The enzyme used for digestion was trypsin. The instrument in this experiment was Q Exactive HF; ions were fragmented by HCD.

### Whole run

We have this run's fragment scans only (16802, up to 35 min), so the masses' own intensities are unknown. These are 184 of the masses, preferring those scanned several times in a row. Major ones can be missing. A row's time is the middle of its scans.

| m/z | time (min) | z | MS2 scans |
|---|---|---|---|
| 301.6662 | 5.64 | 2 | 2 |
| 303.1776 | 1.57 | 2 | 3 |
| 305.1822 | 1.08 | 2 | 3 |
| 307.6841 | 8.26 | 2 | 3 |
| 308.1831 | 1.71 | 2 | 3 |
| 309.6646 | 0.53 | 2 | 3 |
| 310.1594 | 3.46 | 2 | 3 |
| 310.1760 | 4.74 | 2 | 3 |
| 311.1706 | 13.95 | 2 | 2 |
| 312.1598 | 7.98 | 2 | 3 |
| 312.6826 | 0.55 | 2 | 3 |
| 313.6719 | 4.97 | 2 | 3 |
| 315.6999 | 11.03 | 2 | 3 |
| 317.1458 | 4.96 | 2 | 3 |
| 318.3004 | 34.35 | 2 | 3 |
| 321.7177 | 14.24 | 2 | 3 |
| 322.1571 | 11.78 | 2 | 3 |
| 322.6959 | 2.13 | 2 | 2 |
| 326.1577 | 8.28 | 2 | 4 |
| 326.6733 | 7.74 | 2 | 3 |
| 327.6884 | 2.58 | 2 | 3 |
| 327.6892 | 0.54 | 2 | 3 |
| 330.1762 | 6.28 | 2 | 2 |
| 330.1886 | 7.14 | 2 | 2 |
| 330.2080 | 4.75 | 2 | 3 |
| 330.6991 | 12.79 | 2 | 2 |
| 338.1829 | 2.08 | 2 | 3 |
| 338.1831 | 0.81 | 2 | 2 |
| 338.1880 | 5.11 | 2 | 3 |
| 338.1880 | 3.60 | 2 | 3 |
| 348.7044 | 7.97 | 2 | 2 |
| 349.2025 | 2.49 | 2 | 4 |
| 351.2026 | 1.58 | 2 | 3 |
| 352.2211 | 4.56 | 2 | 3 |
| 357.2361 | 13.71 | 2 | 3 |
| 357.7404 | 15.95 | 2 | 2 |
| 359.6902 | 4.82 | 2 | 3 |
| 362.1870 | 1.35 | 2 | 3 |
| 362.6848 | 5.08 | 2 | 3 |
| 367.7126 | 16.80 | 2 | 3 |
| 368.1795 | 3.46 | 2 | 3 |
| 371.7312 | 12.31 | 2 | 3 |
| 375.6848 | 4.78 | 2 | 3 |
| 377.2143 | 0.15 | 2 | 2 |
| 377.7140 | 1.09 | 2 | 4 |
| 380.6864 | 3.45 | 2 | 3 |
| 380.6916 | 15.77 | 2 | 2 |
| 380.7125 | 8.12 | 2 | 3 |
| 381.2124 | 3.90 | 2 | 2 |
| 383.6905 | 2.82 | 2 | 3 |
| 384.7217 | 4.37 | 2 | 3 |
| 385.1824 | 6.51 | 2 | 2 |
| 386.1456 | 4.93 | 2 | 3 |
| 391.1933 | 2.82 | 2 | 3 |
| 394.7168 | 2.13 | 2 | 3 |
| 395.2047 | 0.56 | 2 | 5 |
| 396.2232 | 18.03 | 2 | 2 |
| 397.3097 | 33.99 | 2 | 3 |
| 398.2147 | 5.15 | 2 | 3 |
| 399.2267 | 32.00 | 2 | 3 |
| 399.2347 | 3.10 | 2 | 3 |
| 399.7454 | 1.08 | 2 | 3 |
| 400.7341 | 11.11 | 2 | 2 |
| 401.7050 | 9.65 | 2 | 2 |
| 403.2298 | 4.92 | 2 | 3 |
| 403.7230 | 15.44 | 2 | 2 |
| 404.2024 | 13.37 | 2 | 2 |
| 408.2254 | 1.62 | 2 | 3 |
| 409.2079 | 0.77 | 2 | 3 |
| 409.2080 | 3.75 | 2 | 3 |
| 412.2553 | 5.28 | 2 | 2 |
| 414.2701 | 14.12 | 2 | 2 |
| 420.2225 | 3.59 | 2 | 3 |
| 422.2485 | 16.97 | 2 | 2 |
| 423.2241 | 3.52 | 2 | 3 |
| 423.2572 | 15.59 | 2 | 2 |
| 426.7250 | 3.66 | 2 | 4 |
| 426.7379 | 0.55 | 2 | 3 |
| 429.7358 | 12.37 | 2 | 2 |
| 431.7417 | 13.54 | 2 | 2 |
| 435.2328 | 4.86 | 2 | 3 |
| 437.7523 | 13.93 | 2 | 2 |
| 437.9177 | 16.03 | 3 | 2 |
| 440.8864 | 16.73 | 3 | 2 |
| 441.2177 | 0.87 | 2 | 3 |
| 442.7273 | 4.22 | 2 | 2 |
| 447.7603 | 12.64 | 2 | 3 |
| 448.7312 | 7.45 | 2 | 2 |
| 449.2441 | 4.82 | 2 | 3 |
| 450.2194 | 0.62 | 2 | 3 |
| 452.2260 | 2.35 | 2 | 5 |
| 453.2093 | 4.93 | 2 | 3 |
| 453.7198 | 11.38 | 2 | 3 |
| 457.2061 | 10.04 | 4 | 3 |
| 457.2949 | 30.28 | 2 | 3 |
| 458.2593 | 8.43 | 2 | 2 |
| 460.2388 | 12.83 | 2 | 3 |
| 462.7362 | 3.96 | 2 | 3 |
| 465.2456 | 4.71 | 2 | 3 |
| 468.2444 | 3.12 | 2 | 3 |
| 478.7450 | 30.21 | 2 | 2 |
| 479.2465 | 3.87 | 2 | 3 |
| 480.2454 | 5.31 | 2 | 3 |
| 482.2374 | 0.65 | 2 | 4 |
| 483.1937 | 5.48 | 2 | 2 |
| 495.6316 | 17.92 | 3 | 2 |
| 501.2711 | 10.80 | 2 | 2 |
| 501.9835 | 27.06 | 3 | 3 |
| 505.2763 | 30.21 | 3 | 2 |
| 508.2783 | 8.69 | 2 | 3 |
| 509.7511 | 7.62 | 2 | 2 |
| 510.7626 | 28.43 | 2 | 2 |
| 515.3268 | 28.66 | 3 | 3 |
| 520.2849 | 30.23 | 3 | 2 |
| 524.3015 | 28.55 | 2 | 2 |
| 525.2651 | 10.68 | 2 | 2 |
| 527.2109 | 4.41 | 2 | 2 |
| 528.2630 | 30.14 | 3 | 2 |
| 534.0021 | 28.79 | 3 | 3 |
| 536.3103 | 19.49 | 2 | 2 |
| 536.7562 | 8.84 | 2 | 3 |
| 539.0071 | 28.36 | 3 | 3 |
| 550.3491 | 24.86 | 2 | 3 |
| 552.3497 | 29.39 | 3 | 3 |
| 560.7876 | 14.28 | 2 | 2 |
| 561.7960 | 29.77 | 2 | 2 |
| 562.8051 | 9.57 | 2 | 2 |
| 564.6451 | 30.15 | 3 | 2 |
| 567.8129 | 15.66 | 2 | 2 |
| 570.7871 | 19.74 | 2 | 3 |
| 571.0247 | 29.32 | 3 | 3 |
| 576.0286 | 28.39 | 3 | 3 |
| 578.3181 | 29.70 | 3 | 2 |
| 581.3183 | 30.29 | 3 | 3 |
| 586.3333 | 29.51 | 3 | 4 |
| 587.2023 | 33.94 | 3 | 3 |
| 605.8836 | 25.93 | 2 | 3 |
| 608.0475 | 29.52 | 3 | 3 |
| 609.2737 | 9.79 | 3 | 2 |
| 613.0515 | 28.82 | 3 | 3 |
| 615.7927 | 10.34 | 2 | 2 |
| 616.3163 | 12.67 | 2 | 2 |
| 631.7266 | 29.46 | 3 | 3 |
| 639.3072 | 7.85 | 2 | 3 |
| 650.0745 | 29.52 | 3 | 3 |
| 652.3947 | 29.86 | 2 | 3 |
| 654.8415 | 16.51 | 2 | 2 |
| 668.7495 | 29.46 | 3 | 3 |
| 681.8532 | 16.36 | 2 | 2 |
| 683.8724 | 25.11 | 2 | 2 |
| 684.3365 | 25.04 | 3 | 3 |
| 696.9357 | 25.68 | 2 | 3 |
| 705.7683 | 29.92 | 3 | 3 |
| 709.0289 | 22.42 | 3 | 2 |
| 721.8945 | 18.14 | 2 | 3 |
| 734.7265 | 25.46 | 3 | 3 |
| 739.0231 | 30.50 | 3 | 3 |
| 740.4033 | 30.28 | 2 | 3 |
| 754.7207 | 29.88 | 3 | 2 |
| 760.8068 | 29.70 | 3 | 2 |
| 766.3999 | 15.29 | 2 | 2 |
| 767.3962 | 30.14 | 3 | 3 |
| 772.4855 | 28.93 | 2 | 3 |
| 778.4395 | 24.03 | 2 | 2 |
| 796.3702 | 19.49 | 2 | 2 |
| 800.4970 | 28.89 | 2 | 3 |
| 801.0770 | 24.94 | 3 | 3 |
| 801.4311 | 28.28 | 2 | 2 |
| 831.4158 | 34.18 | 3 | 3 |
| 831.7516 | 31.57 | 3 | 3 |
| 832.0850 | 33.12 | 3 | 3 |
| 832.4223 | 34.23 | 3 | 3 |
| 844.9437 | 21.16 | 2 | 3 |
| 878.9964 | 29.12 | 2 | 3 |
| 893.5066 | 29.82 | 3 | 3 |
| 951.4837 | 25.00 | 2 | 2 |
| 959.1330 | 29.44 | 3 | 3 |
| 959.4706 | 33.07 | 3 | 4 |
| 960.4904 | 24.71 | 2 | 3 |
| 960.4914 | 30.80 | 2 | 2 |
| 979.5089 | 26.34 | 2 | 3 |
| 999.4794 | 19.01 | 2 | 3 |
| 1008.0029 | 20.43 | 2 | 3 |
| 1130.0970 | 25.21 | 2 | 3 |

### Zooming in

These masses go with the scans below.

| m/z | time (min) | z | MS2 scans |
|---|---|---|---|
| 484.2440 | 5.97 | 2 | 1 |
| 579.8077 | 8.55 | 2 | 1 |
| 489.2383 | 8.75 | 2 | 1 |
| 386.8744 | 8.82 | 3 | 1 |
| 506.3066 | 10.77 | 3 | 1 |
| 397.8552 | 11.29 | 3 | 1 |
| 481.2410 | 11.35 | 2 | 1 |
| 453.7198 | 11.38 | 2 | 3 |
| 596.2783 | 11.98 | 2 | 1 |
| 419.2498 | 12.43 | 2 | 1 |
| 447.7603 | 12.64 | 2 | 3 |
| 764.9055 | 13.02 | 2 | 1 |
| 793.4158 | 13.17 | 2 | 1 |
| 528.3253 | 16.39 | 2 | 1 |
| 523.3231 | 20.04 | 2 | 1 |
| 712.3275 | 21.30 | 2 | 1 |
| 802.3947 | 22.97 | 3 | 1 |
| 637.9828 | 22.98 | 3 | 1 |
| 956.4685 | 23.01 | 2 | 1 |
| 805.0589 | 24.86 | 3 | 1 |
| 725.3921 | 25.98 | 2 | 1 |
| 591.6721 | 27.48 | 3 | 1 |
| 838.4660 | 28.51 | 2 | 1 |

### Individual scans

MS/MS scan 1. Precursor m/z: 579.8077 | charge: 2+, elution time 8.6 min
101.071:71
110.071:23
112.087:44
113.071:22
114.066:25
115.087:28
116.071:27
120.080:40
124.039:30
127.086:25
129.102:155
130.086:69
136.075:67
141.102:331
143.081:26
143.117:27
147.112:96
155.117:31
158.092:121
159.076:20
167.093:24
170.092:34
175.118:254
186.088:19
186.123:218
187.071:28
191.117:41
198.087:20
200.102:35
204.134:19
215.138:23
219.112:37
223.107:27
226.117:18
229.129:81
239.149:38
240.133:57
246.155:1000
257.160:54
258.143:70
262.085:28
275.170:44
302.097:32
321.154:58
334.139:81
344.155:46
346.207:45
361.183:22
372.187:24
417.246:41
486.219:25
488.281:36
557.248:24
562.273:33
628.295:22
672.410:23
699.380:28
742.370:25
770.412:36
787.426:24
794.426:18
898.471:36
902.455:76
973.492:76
Assigned peaks:
| m/z | ion |
|---|---|
| 101.071 | immonium Q |
| 129.102 | y1-18 |
| 130.086 | y1-17 |
| 147.112 | y1 |
| 186.123 | b1 |
| 239.149 | b2-18 |
| 240.133 | b2-17 |
| 257.160 | b2 |
| 258.143 | y2-17 |
| 275.170 | y2 |
| 302.097 | internal-ADD |
| 346.207 | y3 |
| 372.187 | b3 |
| 417.246 | y4 |
| 488.281 | y5 |
| 742.370 | b7 |
| 787.426 | y8 |
| 902.455 | y9 |
| 973.492 | y10 |
Leading candidate: [Carbamidomethyl]-KADDALAAAQK
Est. probability: 85%
Other contenders: K[Carbamidomethyl]ADDALAAAQK - 5%
Too few site-determining ions to place the modification firmly.

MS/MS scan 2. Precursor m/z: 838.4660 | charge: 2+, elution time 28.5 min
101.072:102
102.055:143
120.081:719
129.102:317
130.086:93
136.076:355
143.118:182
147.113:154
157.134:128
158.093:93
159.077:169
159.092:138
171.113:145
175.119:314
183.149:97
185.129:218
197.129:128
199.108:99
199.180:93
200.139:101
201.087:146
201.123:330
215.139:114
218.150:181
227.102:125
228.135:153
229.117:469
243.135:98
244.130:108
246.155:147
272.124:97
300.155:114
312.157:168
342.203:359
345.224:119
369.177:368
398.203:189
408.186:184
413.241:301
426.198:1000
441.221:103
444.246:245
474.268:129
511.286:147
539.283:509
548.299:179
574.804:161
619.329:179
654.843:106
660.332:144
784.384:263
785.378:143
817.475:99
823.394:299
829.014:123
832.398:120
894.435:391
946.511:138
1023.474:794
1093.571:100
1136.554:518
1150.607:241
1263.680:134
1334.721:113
Assigned peaks:
| m/z | ion |
|---|---|
| 102.055 | immonium E |
| 120.081 | immonium F |
| 129.102 | y1-18 |
| 130.086 | y1-17 |
| 147.113 | y1 |
| 200.139 | y2-18 |
| 201.123 | a2 |
| 218.150 | y2 |
| 229.117 | b2 |
| 244.130 | internal-ATA |
| 342.203 | b3 |
| 413.241 | b4 |
| 548.299 | y6 |
| 619.329 | y7 |
| 817.475 | y9 |
| 946.511 | y10 |
| 1093.571 | y11 |
| 1150.607 | y12 |
| 1263.680 | y13 |
| 1334.721 | y14 |
Leading candidate: DLIALGFEVVATAGTAK
Est. probability: 99%
Other contenders: n/a

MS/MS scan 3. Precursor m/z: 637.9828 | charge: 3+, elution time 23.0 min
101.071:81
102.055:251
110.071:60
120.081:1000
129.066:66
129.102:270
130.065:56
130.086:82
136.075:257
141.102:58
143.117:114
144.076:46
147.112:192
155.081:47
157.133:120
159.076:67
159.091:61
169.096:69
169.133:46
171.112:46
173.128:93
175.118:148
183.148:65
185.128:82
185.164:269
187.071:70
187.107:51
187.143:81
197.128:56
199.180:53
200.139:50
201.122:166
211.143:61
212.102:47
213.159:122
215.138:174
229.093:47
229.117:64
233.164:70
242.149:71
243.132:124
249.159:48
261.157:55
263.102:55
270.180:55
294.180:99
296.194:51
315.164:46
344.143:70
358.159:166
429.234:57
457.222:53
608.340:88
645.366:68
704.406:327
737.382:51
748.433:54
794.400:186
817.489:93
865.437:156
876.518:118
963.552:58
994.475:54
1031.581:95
Assigned peaks:
| m/z | ion |
|---|---|
| 102.055 | immonium E |
| 120.081 | immonium F |
| 129.102 | y1-18 |
| 130.086 | y1-17 |
| 147.112 | y1 |
| 185.164 | a2 |
| 213.159 | b2 |
| 242.149 | internal-LGA |
| 261.157 | y4^2+ |
| 270.180 | b3 |
| 294.180 | y2 |
| 315.164 | internal-SNL |
| 344.143 | internal-LDD |
| 608.340 | y5 |
| 737.382 | y6 |
| 794.400 | y7 |
| 865.437 | y8 |
| 994.475 | y9 |
Leading candidate: VLGALDDSFEAGESNLFK
Est. probability: 99%
Other contenders: n/a

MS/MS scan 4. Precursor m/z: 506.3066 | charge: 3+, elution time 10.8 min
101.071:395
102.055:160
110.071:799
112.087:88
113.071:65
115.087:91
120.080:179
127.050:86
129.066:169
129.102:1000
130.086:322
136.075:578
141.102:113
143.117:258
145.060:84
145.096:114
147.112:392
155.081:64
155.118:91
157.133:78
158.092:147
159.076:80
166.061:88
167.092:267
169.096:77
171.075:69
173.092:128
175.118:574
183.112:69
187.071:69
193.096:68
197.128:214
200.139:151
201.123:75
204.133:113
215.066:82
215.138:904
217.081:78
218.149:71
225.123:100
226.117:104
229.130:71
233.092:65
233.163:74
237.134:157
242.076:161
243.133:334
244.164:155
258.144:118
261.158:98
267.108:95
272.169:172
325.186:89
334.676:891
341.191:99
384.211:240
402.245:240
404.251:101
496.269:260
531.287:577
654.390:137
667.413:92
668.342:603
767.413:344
Assigned peaks: no ion series assigned
Leading candidate: not identified

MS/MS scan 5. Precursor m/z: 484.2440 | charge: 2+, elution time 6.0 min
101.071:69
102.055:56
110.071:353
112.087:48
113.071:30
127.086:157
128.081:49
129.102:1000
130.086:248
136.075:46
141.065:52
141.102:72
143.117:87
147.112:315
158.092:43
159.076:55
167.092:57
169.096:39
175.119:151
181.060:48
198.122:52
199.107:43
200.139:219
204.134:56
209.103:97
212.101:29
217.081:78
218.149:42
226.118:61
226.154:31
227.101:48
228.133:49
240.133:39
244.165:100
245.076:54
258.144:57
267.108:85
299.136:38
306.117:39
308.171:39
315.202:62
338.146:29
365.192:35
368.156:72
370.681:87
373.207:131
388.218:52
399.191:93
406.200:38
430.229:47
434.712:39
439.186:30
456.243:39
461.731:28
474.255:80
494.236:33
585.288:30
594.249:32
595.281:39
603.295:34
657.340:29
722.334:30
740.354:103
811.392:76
Assigned peaks:
| m/z | ion |
|---|---|
| 102.055 | immonium E |
| 110.071 | immonium H |
| 129.102 | a1 |
| 130.086 | y1-17 |
| 147.112 | y1 |
| 199.107 | internal-TP |
| 200.139 | a2 |
| 209.103 | internal-AH |
| 227.101 | internal-PE |
| 228.133 | b2 |
| 258.144 | y2-18 |
| 267.108 | internal-HE |
| 338.146 | internal-AHE |
| 365.192 | b3 |
| 368.156 | internal-HET |
| 370.681 | y6^2+ |
| 373.207 | y3 |
| 406.200 | y7^2+ |
| 456.243 | y4-18 |
| 474.255 | y4 |
| 494.236 | b4 |
| 585.288 | y5-18 |
| 595.281 | b5 |
| 603.295 | y5 |
| 740.354 | y6 |
| 811.392 | y7 |
Leading candidate: [Carbamidomethyl]-VAHETPEK
Est. probability: 90%
Other contenders: n/a

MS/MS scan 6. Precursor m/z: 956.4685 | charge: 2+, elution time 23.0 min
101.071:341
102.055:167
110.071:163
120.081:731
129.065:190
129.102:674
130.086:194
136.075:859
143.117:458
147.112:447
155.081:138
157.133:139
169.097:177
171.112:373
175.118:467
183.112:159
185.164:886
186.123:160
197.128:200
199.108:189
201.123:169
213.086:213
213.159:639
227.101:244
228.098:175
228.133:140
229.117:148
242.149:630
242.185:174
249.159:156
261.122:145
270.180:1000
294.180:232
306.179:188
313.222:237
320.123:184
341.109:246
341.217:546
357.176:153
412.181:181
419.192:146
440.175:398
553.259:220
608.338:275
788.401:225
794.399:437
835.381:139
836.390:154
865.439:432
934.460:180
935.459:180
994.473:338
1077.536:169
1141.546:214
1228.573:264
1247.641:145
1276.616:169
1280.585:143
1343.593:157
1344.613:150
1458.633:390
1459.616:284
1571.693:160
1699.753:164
Same neutral mass as scan 3, at another charge and at about the same time. Recurring here: that scan's b2, b3, y1, y2, y5, y7, y8 and y9.
Assigned peaks:
| m/z | ion |
|---|---|
| 101.071 | internal-GA-28 |
| 102.055 | immonium E |
| 120.081 | immonium F |
| 129.065 | internal-GA |
| 129.102 | y1-18 |
| 130.086 | y1-17 |
| 143.117 | internal-LG-28 |
| 147.112 | y1 |
| 171.112 | internal-LG |
| 185.164 | a2 |
| 201.123 | internal-LD-28 |
| 213.159 | b2 |
| 228.133 | internal-NL |
| 229.117 | internal-LD |
| 242.149 | internal-LGA |
| 242.185 | a3 |
| 270.180 | b3 |
| 294.180 | y2 |
| 313.222 | a4 |
| 341.217 | b4 |
| 357.176 | internal-GALD |
| 608.338 | y5 |
| 794.399 | y7 |
| 865.439 | y8 |
| 994.473 | y9 |
| 1141.546 | y10 |
| 1228.573 | y11 |
| 1343.593 | y12 |
| 1458.633 | y13 |
| 1699.753 | y16 |
Leading candidate: VLGALDDSFEAGESNLFK
Est. probability: 99%
Other contenders: n/a

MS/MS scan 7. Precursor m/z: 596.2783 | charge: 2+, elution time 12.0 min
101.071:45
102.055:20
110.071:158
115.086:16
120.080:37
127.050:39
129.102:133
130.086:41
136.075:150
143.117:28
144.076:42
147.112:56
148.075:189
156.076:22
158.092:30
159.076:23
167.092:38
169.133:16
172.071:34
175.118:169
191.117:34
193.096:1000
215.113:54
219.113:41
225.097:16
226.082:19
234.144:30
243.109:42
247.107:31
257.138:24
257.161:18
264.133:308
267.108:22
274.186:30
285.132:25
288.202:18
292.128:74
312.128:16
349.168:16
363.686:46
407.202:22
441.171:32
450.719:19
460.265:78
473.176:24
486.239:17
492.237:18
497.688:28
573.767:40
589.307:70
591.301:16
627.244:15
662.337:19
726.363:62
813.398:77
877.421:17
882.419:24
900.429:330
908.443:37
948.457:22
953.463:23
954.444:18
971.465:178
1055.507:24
Assigned peaks:
| m/z | ion |
|---|---|
| 102.055 | immonium E |
| 110.071 | immonium H |
| 136.075 | immonium Y |
| 158.092 | y1-17 |
| 159.076 | internal-AS |
| 175.118 | y1 |
| 193.096 | a1 |
| 225.097 | internal-SH |
| 257.161 | y2-17 |
| 264.133 | a2 |
| 267.108 | internal-HE |
| 274.186 | y2 |
| 292.128 | b2 |
| 312.128 | internal-SSH |
| 363.686 | y5^2+ |
| 407.202 | y6^2+ |
| 441.171 | internal-SSHE |
| 450.719 | y7^2+ |
| 460.265 | y3 |
| 486.239 | y8^2+ |
| 589.307 | y4 |
| 726.363 | y5 |
| 813.398 | y6 |
| 882.419 | y7-18 |
| 900.429 | y7 |
| 953.463 | y8-18 |
| 954.444 | y8-17 |
| 971.465 | y8 |
Leading candidate: [Carbamidomethyl]-YASSHEWVR
Est. probability: 85%
Other contenders: anything else - 15%

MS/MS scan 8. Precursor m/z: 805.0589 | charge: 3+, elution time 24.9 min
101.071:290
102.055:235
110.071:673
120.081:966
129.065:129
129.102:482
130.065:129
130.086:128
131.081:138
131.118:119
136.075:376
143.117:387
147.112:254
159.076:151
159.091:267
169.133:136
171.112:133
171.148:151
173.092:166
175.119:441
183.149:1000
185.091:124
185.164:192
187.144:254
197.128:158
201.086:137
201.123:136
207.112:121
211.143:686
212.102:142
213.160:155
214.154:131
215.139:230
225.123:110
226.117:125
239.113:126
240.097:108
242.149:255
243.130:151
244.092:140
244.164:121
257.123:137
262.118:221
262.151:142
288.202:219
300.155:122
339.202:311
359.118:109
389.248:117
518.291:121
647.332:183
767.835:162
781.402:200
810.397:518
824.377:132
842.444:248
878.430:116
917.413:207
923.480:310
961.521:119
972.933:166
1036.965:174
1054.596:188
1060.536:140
Assigned peaks:
| m/z | ion |
|---|---|
| 101.071 | immonium Q |
| 102.055 | immonium E |
| 110.071 | immonium H |
| 136.075 | immonium Y |
| 159.091 | immonium W |
| 175.119 | y1 |
| 183.149 | a2 |
| 187.144 | internal-TL-28 |
| 197.128 | internal-TL-18 |
| 211.143 | b2 |
| 214.154 | internal-IQ-28 |
| 215.139 | internal-TL |
| 242.149 | internal-IQ |
| 257.123 | internal-QQ |
| 288.202 | y2 |
| 339.202 | internal-PIQ |
| 389.248 | y3 |
| 518.291 | y4 |
| 647.332 | y5 |
| 767.835 | y12^2+ |
| 810.397 | y6 |
| 824.377 | y13^2+ |
| 917.413 | y14^2+ |
| 923.480 | y7 |
| 972.933 | y15-17^2+ |
| 1036.965 | y16-17^2+ |
| 1060.536 | y8 |
Leading candidate: LPIQQWLDEDDHLYEETLR
Est. probability: 99%
Other contenders: n/a

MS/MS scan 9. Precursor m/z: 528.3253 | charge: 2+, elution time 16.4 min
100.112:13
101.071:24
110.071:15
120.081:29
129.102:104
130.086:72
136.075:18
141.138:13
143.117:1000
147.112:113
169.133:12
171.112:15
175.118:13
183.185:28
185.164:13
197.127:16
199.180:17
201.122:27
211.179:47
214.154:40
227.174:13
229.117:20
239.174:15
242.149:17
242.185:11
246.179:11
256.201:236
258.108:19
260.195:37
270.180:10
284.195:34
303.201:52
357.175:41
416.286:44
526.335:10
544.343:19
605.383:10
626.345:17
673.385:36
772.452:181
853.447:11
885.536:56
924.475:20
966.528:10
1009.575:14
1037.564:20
Assigned peaks:
| m/z | ion |
|---|---|
| 101.071 | immonium Q |
| 129.102 | y1-18 |
| 130.086 | y1-17 |
| 143.117 | a1 |
| 147.112 | y1 |
| 171.112 | b1 |
| 201.122 | internal-VE-28 |
| 214.154 | internal-QL-28 |
| 229.117 | internal-VE |
| 242.149 | internal-QL |
| 246.179 | y2 |
| 256.201 | a2 |
| 258.108 | internal-EQ |
| 270.180 | internal-LGV |
| 284.195 | b2 |
| 303.201 | y3 |
| 357.175 | internal-VEQ |
| 416.286 | y4 |
| 544.343 | y5 |
| 673.385 | y6 |
| 772.452 | y7 |
| 885.536 | y8 |
Leading candidate: [Carbamidomethyl]-IIVEQLGVK
Est. probability: 90%
Other contenders: n/a

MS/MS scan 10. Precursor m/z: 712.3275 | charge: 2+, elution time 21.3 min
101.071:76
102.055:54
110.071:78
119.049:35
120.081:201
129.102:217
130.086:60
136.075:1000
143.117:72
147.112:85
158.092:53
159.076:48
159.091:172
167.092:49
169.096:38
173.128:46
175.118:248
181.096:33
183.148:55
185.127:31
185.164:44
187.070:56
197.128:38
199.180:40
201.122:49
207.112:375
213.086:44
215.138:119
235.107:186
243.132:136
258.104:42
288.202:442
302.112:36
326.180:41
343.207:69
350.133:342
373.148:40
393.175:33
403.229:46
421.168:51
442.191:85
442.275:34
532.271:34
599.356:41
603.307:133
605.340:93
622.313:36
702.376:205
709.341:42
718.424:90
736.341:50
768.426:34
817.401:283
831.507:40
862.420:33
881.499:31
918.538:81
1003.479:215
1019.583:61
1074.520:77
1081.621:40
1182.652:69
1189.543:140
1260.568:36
Assigned peaks:
| m/z | ion |
|---|---|
| 102.055 | immonium E |
| 136.075 | immonium Y |
| 158.092 | y1-17 |
| 159.076 | internal-AD-28 |
| 159.091 | immonium W |
| 175.118 | y1 |
| 187.070 | internal-AD |
| 207.112 | a2 |
| 235.107 | b2 |
| 288.202 | y2 |
| 302.112 | internal-WD |
| 350.133 | b3 |
| 373.148 | internal-DAW |
| 393.175 | a4 |
| 403.229 | y3 |
| 421.168 | b4 |
| 532.271 | y4 |
| 603.307 | y5 |
| 702.376 | y6 |
| 817.401 | y7 |
| 1003.479 | y8 |
| 1074.520 | y9 |
| 1189.543 | y10 |
Leading candidate: YADAWDVAEDLR
Est. probability: 99%
Other contenders: n/a

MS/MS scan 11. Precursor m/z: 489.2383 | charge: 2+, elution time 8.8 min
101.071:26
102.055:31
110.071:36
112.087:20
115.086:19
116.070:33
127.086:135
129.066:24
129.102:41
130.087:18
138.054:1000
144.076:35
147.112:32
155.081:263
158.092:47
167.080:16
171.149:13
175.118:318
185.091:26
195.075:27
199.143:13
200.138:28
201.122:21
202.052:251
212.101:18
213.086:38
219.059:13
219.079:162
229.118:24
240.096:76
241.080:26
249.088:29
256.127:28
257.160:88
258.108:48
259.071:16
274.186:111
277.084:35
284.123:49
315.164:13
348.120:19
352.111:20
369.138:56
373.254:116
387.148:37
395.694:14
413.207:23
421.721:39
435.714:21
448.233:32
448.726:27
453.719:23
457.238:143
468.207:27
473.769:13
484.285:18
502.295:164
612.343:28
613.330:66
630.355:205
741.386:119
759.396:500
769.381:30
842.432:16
Assigned peaks:
| m/z | ion |
|---|---|
| 101.071 | immonium Q |
| 102.055 | immonium E |
| 112.087 | immonium R-17 |
| 155.081 | b2-64 |
| 158.092 | y1-17 |
| 175.118 | y1 |
| 219.079 | b2 |
| 257.160 | y2-17 |
| 274.186 | y2 |
| 284.123 | b3-64 |
| 348.120 | b3 |
| 369.138 | internal-EQE-18 |
| 373.254 | y3 |
| 387.148 | internal-EQE |
| 421.721 | y7-64^2+ |
| 453.719 | y7^2+ |
| 457.238 | precursor-64^2+ |
| 484.285 | y4-18 |
| 502.295 | y4 |
| 612.343 | y5-18 |
| 613.330 | y5-17 |
| 630.355 | y5 |
| 741.386 | y6-18 |
| 759.396 | y6 |
| 842.432 | y7-64 |
Leading candidate: AM[Oxidation]EQEVVR
Est. probability: 99%
Other contenders: n/a

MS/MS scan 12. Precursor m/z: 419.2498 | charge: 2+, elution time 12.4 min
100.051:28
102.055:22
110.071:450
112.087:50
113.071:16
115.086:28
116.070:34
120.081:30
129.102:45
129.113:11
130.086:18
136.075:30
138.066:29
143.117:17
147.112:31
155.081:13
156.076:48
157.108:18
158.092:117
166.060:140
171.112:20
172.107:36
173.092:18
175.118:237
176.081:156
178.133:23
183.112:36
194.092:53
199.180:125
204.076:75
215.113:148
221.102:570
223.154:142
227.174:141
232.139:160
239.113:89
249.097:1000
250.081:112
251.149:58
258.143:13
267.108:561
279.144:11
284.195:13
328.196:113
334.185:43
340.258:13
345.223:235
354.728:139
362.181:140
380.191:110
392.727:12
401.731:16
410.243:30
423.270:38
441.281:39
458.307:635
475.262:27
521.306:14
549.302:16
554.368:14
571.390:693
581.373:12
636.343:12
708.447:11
Assigned peaks:
| m/z | ion |
|---|---|
| 102.055 | a1 |
| 110.071 | immonium H |
| 112.087 | immonium R-17 |
| 129.113 | immonium R |
| 143.117 | internal-LG-28 |
| 157.108 | y1-18 |
| 158.092 | y1-17 |
| 171.112 | internal-LG |
| 175.118 | y1 |
| 199.180 | internal-IL-28 |
| 215.113 | y2-17 |
| 223.154 | internal-HI-28 |
| 227.174 | internal-IL |
| 232.139 | y2 |
| 239.113 | a2 |
| 249.097 | b2-18 |
| 251.149 | internal-HI |
| 267.108 | b2 |
| 284.195 | internal-LLG |
| 328.196 | y3-17 |
| 340.258 | internal-ILL |
| 345.223 | y3 |
| 354.728 | y6^2+ |
| 362.181 | b3-18 |
| 380.191 | b3 |
| 410.243 | precursor-18^2+ |
| 441.281 | y4-17 |
| 458.307 | y4 |
| 475.262 | b4-18 |
| 554.368 | y5-17 |
| 571.390 | y5 |
| 708.447 | y6 |
Leading candidate: EHILLGR
Est. probability: 99%
Other contenders: n/a

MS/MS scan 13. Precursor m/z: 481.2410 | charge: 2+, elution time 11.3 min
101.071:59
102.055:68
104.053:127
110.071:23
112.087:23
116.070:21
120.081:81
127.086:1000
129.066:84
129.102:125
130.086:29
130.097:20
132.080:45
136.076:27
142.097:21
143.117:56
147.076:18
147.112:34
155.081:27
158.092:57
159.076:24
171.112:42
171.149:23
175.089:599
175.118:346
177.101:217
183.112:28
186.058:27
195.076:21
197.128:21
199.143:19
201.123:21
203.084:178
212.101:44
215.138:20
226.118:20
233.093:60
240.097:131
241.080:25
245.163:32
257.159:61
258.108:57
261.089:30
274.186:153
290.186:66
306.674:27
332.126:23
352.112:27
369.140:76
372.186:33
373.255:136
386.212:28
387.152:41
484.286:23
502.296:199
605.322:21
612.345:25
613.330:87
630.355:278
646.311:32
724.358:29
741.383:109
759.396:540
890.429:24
Compared with scan 11, the neutral mass is about 15.99 Da lighter. Recurring here: scan 11's y1, y2, y3, y4, y5 and y6. Moved by the same mass: that scan's b2 to 203.084, b3 to 332.126.
Assigned peaks:
| m/z | ion |
|---|---|
| 101.071 | immonium Q |
| 102.055 | immonium E |
| 104.053 | immonium M |
| 112.087 | immonium R-17 |
| 158.092 | y1-17 |
| 171.149 | internal-VV-28 |
| 175.089 | a2 |
| 175.118 | y1 |
| 199.143 | internal-VV |
| 203.084 | b2 |
| 233.093 | internal-ME-28 |
| 240.097 | internal-EQ-18 |
| 257.159 | y2-17 |
| 258.108 | internal-EQ |
| 261.089 | internal-ME |
| 274.186 | y2 |
| 306.674 | y5-18^2+ |
| 332.126 | b3 |
| 369.140 | internal-EQE-18 |
| 373.255 | y3 |
| 387.152 | internal-EQE |
| 484.286 | y4-18 |
| 502.296 | y4 |
| 612.345 | y5-18 |
| 613.330 | y5-17 |
| 630.355 | y5 |
| 741.383 | y6-18 |
| 759.396 | y6 |
| 890.429 | y7 |
Leading candidate: AMEQEVVR
Est. probability: 99%
Other contenders: n/a

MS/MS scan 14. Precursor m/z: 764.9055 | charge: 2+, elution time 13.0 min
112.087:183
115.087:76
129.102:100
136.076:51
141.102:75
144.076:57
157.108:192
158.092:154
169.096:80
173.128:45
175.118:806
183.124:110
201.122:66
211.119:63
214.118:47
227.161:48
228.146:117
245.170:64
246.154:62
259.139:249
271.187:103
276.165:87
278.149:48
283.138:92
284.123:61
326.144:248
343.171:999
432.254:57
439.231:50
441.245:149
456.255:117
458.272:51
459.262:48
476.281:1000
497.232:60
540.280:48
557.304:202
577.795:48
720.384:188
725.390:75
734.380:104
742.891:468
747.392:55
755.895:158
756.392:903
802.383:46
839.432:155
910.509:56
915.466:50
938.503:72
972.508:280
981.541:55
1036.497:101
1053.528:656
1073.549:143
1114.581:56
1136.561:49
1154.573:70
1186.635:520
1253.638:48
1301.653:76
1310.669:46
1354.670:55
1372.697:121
Assigned peaks:
| m/z | ion |
|---|---|
| 112.087 | immonium R-17 |
| 141.102 | internal-PA-28 |
| 157.108 | y1-18 |
| 158.092 | y1-17 |
| 169.096 | internal-PA |
| 173.128 | internal-TV-28 |
| 175.118 | y1 |
| 201.122 | internal-TV |
| 211.119 | b2-17 |
| 214.118 | internal-NV |
| 228.146 | b2 |
| 259.139 | y2-17 |
| 276.165 | y2 |
| 283.138 | internal-PAN |
| 326.144 | b3-17 |
| 343.171 | b3 |
| 439.231 | b4-17 |
| 456.255 | b4 |
| 458.272 | y4-18 |
| 476.281 | y4 |
| 497.232 | internal-PANVD |
| 540.280 | b5-17 |
| 557.304 | b5 |
| 577.795 | b11^2+ |
| 725.390 | b7 |
| 755.895 | precursor-18^2+ |
| 756.392 | precursor-17^2+ |
| 839.432 | b8 |
| 910.509 | a9 |
| 938.503 | b9 |
| 972.508 | y9 |
| 1036.497 | b10-17 |
| 1053.528 | b10 |
| 1073.549 | y10 |
| 1136.561 | b11-18 |
| 1154.573 | b11 |
| 1186.635 | y11 |
| 1253.638 | b12 |
| 1301.653 | y12 |
| 1372.697 | y13 |
Leading candidate: RADITPANVDTVTR
Est. probability: 99%
Other contenders: n/a

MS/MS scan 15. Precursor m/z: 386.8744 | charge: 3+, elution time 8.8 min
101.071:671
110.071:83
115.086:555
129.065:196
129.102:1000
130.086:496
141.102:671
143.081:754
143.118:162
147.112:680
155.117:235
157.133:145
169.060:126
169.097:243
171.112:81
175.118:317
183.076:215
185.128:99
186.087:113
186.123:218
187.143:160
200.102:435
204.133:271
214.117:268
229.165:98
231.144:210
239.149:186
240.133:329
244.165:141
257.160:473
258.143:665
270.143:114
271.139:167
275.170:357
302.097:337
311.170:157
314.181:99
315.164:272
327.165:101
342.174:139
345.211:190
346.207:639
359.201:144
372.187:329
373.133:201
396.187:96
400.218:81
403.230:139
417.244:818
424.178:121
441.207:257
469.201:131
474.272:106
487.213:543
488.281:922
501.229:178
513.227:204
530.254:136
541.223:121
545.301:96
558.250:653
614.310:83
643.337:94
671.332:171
The same neutral mass as scan 1, in a different charge state and at about the same time. Recurring here: scan 1's b1, b2, b3, y1, y2, y3, y4 and y5.
Assigned peaks:
| m/z | ion |
|---|---|
| 101.071 | immonium Q |
| 115.086 | internal-AA-28 |
| 129.102 | y1-18 |
| 130.086 | y1-17 |
| 143.081 | internal-AA |
| 147.112 | y1 |
| 157.133 | internal-AL-28 |
| 185.128 | internal-AL |
| 186.123 | b1 |
| 200.102 | internal-AQ |
| 214.117 | internal-AAA |
| 229.165 | a2 |
| 239.149 | b2-18 |
| 240.133 | b2-17 |
| 257.160 | b2 |
| 258.143 | y2-17 |
| 271.139 | internal-AAQ |
| 275.170 | y2 |
| 302.097 | internal-ADD |
| 327.165 | b6-18^2+ |
| 342.174 | internal-AAAQ |
| 346.207 | y3 |
| 372.187 | b3 |
| 373.133 | internal-ADDA |
| 400.218 | y4-17 |
| 417.244 | y4 |
| 469.201 | b4-18 |
| 487.213 | b4 |
| 488.281 | y5 |
| 530.254 | a5 |
| 541.223 | b5-17 |
| 558.250 | b5 |
| 643.337 | a6 |
| 671.332 | b6 |
Leading candidate: [Carbamidomethyl]-KADDALAAAQK
Est. probability: 85%
Other contenders: anything else - 15%

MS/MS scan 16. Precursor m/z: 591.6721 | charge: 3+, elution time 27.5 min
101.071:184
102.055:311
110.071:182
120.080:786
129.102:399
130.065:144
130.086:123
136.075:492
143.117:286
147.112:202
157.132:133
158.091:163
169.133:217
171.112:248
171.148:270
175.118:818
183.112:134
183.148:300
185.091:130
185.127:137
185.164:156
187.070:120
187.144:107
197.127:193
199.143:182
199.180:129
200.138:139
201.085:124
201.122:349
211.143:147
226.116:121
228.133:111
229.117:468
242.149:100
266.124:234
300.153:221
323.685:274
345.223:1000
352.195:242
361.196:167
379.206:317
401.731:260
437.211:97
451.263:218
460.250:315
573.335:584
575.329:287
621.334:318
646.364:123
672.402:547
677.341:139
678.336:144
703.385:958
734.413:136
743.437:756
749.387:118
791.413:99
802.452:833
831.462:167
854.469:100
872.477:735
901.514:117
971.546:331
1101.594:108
Assigned peaks:
| m/z | ion |
|---|---|
| 101.071 | immonium Q |
| 102.055 | immonium E |
| 110.071 | immonium H |
| 143.117 | internal-VA-28 |
| 158.091 | y1-17 |
| 169.133 | internal-PV-28 |
| 171.112 | internal-VA |
| 171.148 | internal-VV-28 |
| 175.118 | y1 |
| 183.148 | internal-LP-28 |
| 197.127 | internal-PV |
| 199.143 | internal-VV |
| 201.085 | internal-EA |
| 201.122 | internal-VE-28 |
| 211.143 | internal-LP |
| 228.133 | internal-VAG |
| 229.117 | internal-VE |
| 242.149 | internal-QL |
| 266.124 | b2 |
| 300.153 | internal-VEA |
| 323.685 | b6^2+ |
| 345.223 | y3 |
| 352.195 | b7^2+ |
| 361.196 | b3-18 |
| 379.206 | b3 |
| 401.731 | b8^2+ |
| 451.263 | b9^2+ |
| 460.250 | y4 |
| 573.335 | y5 |
| 575.329 | b5 |
| 646.364 | b6 |
| 672.402 | y6 |
| 703.385 | b7 |
| 743.437 | y7 |
| 802.452 | b8 |
| 854.469 | y8-18 |
| 872.477 | y8 |
| 901.514 | b9 |
| 971.546 | y9 |
| 1101.594 | b11 |
Leading candidate: HQLPVAGVVEAVIDGIR
Est. probability: 99%
Other contenders: n/a

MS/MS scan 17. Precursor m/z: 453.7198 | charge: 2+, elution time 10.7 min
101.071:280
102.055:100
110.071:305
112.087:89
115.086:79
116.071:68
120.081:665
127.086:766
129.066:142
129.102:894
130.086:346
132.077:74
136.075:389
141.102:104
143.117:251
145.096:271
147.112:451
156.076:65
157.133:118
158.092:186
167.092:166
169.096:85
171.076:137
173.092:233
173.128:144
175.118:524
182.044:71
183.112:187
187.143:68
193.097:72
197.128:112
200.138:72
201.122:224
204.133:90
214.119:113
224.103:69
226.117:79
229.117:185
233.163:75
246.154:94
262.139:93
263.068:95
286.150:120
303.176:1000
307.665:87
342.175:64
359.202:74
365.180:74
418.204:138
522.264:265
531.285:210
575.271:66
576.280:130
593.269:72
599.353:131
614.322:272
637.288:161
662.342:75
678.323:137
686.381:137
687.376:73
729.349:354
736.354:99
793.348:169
Assigned peaks:
| m/z | ion |
|---|---|
| 101.071 | immonium Q |
| 112.087 | immonium R-17 |
| 158.092 | y1-17 |
| 175.118 | y1 |
| 201.122 | a2 |
| 229.117 | b2 |
| 286.150 | y2-17 |
| 303.176 | y2 |
| 418.204 | y3 |
| 531.285 | y4 |
| 614.322 | y5-64 |
| 678.323 | y5 |
| 729.349 | y6-64 |
| 793.348 | y6 |
Leading candidate: LDM[Oxidation]LDQR
Est. probability: 99%
Other contenders: n/a

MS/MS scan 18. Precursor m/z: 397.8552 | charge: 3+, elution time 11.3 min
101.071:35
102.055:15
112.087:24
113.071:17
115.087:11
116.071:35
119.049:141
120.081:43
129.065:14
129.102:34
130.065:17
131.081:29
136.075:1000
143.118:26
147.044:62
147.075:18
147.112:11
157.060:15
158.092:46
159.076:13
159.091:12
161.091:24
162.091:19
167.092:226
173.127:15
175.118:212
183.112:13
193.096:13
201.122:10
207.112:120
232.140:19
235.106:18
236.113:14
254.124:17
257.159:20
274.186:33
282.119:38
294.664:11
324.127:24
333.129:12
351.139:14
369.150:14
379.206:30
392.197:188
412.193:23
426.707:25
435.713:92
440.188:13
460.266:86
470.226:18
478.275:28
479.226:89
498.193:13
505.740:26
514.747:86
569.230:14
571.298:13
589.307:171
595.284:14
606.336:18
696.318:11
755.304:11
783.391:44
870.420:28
The same neutral mass as scan 7, at another charge. A modification may sit on another residue here, which would move the fragments between the two sites. Recurring here: that scan's y1, y2, y3 and y4.
Assigned peaks:
| m/z | ion |
|---|---|
| 102.055 | immonium E |
| 112.087 | immonium R-17 |
| 131.081 | internal-AS-28 |
| 136.075 | immonium Y |
| 158.092 | y1-17 |
| 159.076 | internal-AS |
| 159.091 | immonium W |
| 175.118 | y1 |
| 207.112 | a2 |
| 235.106 | b2 |
| 254.124 | internal-SH[Carbamidomethyl]-28 |
| 257.159 | y2-17 |
| 274.186 | y2 |
| 282.119 | internal-SH[Carbamidomethyl] |
| 324.127 | internal-H[Carbamidomethyl]E |
| 351.139 | internal-SSH[Carbamidomethyl]-18 |
| 369.150 | internal-SSH[Carbamidomethyl] |
| 392.197 | y5^2+ |
| 426.707 | y6-18^2+ |
| 435.713 | y6^2+ |
| 440.188 | internal-ASSH[Carbamidomethyl] |
| 460.266 | y3 |
| 470.226 | y7-18^2+ |
| 479.226 | y7^2+ |
| 498.193 | internal-SSH[Carbamidomethyl]E |
| 505.740 | y8-18^2+ |
| 514.747 | y8^2+ |
| 571.298 | y4-18 |
| 589.307 | y4 |
| 783.391 | y5 |
| 870.420 | y6 |
Leading candidate: YASSH[Carbamidomethyl]EWVR
Est. probability: 90%
Other contenders: n/a

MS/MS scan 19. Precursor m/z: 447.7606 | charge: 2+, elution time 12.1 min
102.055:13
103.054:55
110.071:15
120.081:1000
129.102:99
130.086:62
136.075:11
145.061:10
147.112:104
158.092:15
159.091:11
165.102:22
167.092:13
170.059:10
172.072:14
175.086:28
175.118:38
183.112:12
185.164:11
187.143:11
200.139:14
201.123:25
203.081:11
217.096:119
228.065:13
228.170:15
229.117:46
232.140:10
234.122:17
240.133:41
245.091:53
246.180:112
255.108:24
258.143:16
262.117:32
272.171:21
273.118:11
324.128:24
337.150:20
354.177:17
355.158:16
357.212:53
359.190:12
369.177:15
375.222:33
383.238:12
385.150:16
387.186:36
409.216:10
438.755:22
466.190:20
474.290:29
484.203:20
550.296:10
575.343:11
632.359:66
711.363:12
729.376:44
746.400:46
Assigned peaks:
| m/z | ion |
|---|---|
| 102.055 | a1 |
| 110.071 | immonium H |
| 158.092 | y1-17 |
| 175.118 | y1 |
| 232.140 | y2 |
| 324.128 | b2 |
| 383.238 | y6^2+ |
| 409.216 | a3 |
| 438.755 | precursor-18^2+ |
| 550.296 | b4 |
Leading candidate: EH[Carbamidomethyl]ILLGR
Est. probability: 30%
Other contenders: anything else - 70%

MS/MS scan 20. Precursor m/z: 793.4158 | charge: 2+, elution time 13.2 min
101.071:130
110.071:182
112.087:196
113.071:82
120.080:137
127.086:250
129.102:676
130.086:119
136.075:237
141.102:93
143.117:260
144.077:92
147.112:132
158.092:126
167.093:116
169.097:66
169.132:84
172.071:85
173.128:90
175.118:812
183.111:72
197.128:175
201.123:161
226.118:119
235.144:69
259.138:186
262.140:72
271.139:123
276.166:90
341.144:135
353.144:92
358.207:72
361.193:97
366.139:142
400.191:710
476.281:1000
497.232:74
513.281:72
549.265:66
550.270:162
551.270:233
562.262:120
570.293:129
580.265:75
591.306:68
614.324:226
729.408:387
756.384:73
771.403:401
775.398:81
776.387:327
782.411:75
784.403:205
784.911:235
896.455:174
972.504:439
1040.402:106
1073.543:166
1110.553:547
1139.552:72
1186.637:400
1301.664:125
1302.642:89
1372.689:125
Compared with scan 14, this peptide measures about 57.02 Da heavier. Shared peaks include that scan's y1, y2, y4, y9, y11, y12 and y13. Moved by the same mass: scan 14's b3 to 400.191, b5 to 614.324, b7 to 782.411, b8 to 896.455, b10 to 1110.553.
Assigned peaks:
| m/z | ion |
|---|---|
| 112.087 | immonium R-17 |
| 141.102 | internal-PA-28 |
| 158.092 | y1-17 |
| 169.097 | internal-PA |
| 173.128 | internal-TV-28 |
| 175.118 | y1 |
| 183.111 | internal-TV-18 |
| 201.123 | internal-TV |
| 259.138 | y2-17 |
| 276.166 | y2 |
| 358.207 | y3-17 |
| 400.191 | b3 |
| 476.281 | y4 |
| 497.232 | internal-PANVD |
| 591.306 | y5 |
| 614.324 | b5 |
| 782.411 | b7 |
| 784.403 | precursor-18^2+ |
| 784.911 | precursor-18^2+ 13C |
| 896.455 | b8 |
| 972.504 | y9 |
| 1110.553 | b10 |
| 1186.637 | y11 |
| 1301.664 | y12 |
| 1372.689 | y13 |
Leading candidate: [Carbamidomethyl]-RADITPANVDTVTR
Est. probability: 90%
Other contenders: n/a

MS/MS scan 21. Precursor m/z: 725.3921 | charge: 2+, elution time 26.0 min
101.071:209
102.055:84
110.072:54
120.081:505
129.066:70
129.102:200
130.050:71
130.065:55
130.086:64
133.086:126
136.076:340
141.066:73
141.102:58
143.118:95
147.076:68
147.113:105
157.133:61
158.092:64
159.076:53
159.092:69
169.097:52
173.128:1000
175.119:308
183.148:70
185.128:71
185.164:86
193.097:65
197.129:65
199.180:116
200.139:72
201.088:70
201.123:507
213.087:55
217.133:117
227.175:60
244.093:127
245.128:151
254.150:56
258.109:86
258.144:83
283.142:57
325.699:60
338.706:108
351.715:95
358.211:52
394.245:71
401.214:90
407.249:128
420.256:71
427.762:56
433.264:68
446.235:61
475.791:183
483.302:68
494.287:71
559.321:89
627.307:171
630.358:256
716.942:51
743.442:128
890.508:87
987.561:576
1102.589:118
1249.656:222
Assigned peaks:
| m/z | ion |
|---|---|
| 102.055 | immonium E |
| 120.081 | immonium F |
| 157.133 | internal-IA-28 |
| 158.092 | y1-17 |
| 173.128 | a2 |
| 175.119 | y1 |
| 185.128 | internal-IA |
| 201.088 | internal-AE |
| 201.123 | b2 |
| 213.087 | internal-DP |
| 217.133 | internal-PF-28 |
| 245.128 | internal-PF |
| 358.211 | internal-PFI |
| 446.235 | y4 |
| 494.287 | y9^2+ |
| 559.321 | y5 |
| 630.358 | y6 |
| 743.442 | y7 |
| 890.508 | y8 |
| 987.561 | y9 |
| 1102.589 | y10 |
| 1249.656 | y11 |
Leading candidate: TVFDPFIALAAER
Est. probability: 99%
Other contenders: n/a

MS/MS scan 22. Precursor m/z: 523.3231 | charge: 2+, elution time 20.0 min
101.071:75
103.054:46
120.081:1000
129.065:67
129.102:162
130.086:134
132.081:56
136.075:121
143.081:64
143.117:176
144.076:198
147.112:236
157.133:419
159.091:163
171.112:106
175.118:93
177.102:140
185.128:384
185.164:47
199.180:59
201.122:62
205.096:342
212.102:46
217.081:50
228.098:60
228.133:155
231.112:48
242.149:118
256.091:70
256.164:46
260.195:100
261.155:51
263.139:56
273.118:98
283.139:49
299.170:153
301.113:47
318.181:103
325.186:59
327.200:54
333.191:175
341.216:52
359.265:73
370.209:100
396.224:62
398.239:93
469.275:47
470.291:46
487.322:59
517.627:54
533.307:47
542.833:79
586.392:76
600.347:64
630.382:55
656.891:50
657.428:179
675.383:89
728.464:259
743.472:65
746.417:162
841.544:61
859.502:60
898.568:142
Assigned peaks:
| m/z | ion |
|---|---|
| 101.071 | immonium Q |
| 120.081 | immonium F |
| 129.102 | y1-18 |
| 130.086 | y1-17 |
| 147.112 | y1 |
| 177.102 | a2 |
| 205.096 | b2 |
| 242.149 | internal-GLA |
| 256.164 | internal-LAA |
| 260.195 | y2 |
| 299.170 | internal-AVQ |
| 318.181 | b3 |
| 327.200 | internal-VQV |
| 341.216 | internal-QVL |
| 359.265 | y3 |
| 370.209 | internal-AAVQ |
| 398.239 | internal-AVQV |
| 470.291 | y4-17 |
| 487.322 | y4 |
| 586.392 | y5 |
| 657.428 | y6 |
| 728.464 | y7 |
| 841.544 | y8 |
| 898.568 | y9 |
Leading candidate: FGLAAVQVLK
Est. probability: 99%
Other contenders: n/a

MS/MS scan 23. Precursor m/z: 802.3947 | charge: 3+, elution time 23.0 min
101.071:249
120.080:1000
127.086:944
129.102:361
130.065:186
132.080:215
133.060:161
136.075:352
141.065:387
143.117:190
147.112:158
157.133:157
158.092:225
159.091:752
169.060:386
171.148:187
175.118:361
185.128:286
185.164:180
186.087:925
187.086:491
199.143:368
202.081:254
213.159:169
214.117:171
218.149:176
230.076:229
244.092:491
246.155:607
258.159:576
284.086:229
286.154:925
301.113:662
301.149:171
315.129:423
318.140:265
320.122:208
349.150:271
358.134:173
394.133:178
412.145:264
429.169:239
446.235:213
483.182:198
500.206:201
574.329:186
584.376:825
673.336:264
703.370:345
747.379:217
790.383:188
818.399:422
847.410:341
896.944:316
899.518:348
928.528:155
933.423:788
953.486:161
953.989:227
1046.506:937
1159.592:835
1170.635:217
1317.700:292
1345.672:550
Assigned peaks:
| m/z | ion |
|---|---|
| 101.071 | immonium Q |
| 120.080 | immonium F |
| 157.133 | internal-AL-28 |
| 158.092 | a2 |
| 159.091 | immonium W |
| 169.060 | b2-17 |
| 175.118 | y1 |
| 185.128 | internal-AL |
| 185.164 | internal-LV-28 |
| 186.087 | b2 |
| 202.081 | internal-NS |
| 213.159 | internal-LV |
| 214.117 | internal-VN |
| 230.076 | internal-ND |
| 244.092 | internal-DQ |
| 246.155 | y2 |
| 284.086 | b3-17 |
| 301.113 | b3 |
| 301.149 | internal-VNS |
| 315.129 | internal-DQA |
| 349.150 | internal-NSF |
| 358.134 | internal-NDQ |
| 412.145 | b4-17 |
| 429.169 | b4 |
| 446.235 | y4 |
| 483.182 | b5-17 |
| 500.206 | b5 |
| 574.329 | y5 |
| 673.336 | y11^2+ |
| 703.370 | y6 |
| 790.383 | y13^2+ |
| 818.399 | y7 |
| 847.410 | y14^2+ |
| 896.944 | y15^2+ |
| 933.423 | y8 |
| 953.486 | y16^2+ |
| 953.989 | y16^2+ 13C |
| 1046.506 | y9 |
| 1159.592 | y10 |
| 1345.672 | y11 |
Leading candidate: ANDQALVNSFWLLDDEKAEAR
Est. probability: 99%
Other contenders: n/a
Likely also present: VWFGDVSEVPLGVAK (2+), giving y1 147.112, y2 218.149, b2 286.154, y6 584.376, y9 899.518, y12 1170.635, y13 1317.700

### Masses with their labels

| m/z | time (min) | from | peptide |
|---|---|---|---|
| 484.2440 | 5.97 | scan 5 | [Carbamidomethyl]-VAHETPEK |
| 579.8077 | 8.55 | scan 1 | [Carbamidomethyl]-KADDALAAAQK (site uncertain) |
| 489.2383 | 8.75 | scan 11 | AM[Oxidation]EQEVVR |
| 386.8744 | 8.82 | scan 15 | [Carbamidomethyl]-KADDALAAAQK |
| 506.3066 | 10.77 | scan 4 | no label |
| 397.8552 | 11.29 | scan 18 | YASSH[Carbamidomethyl]EWVR |
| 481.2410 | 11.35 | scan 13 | AMEQEVVR |
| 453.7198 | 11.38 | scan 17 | LDM[Oxidation]LDQR |
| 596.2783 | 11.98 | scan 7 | [Carbamidomethyl]-YASSHEWVR |
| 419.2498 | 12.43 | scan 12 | EHILLGR |
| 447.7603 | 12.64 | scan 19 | EH[Carbamidomethyl]ILLGR (only a guess) |
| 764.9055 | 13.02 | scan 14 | RADITPANVDTVTR |
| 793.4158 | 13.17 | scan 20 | [Carbamidomethyl]-RADITPANVDTVTR |
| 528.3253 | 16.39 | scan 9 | [Carbamidomethyl]-IIVEQLGVK |
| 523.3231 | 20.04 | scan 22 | FGLAAVQVLK |
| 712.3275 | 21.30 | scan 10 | YADAWDVAEDLR |
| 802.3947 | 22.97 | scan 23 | ANDQALVNSFWLLDDEKAEAR |
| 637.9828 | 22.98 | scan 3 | VLGALDDSFEAGESNLFK |
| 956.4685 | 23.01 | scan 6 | VLGALDDSFEAGESNLFK |
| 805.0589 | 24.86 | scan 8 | LPIQQWLDEDDHLYEETLR |
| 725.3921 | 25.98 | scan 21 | TVFDPFIALAAER |
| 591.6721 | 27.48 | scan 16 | HQLPVAGVVEAVIDGIR |
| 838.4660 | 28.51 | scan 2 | DLIALGFEVVATAGTAK |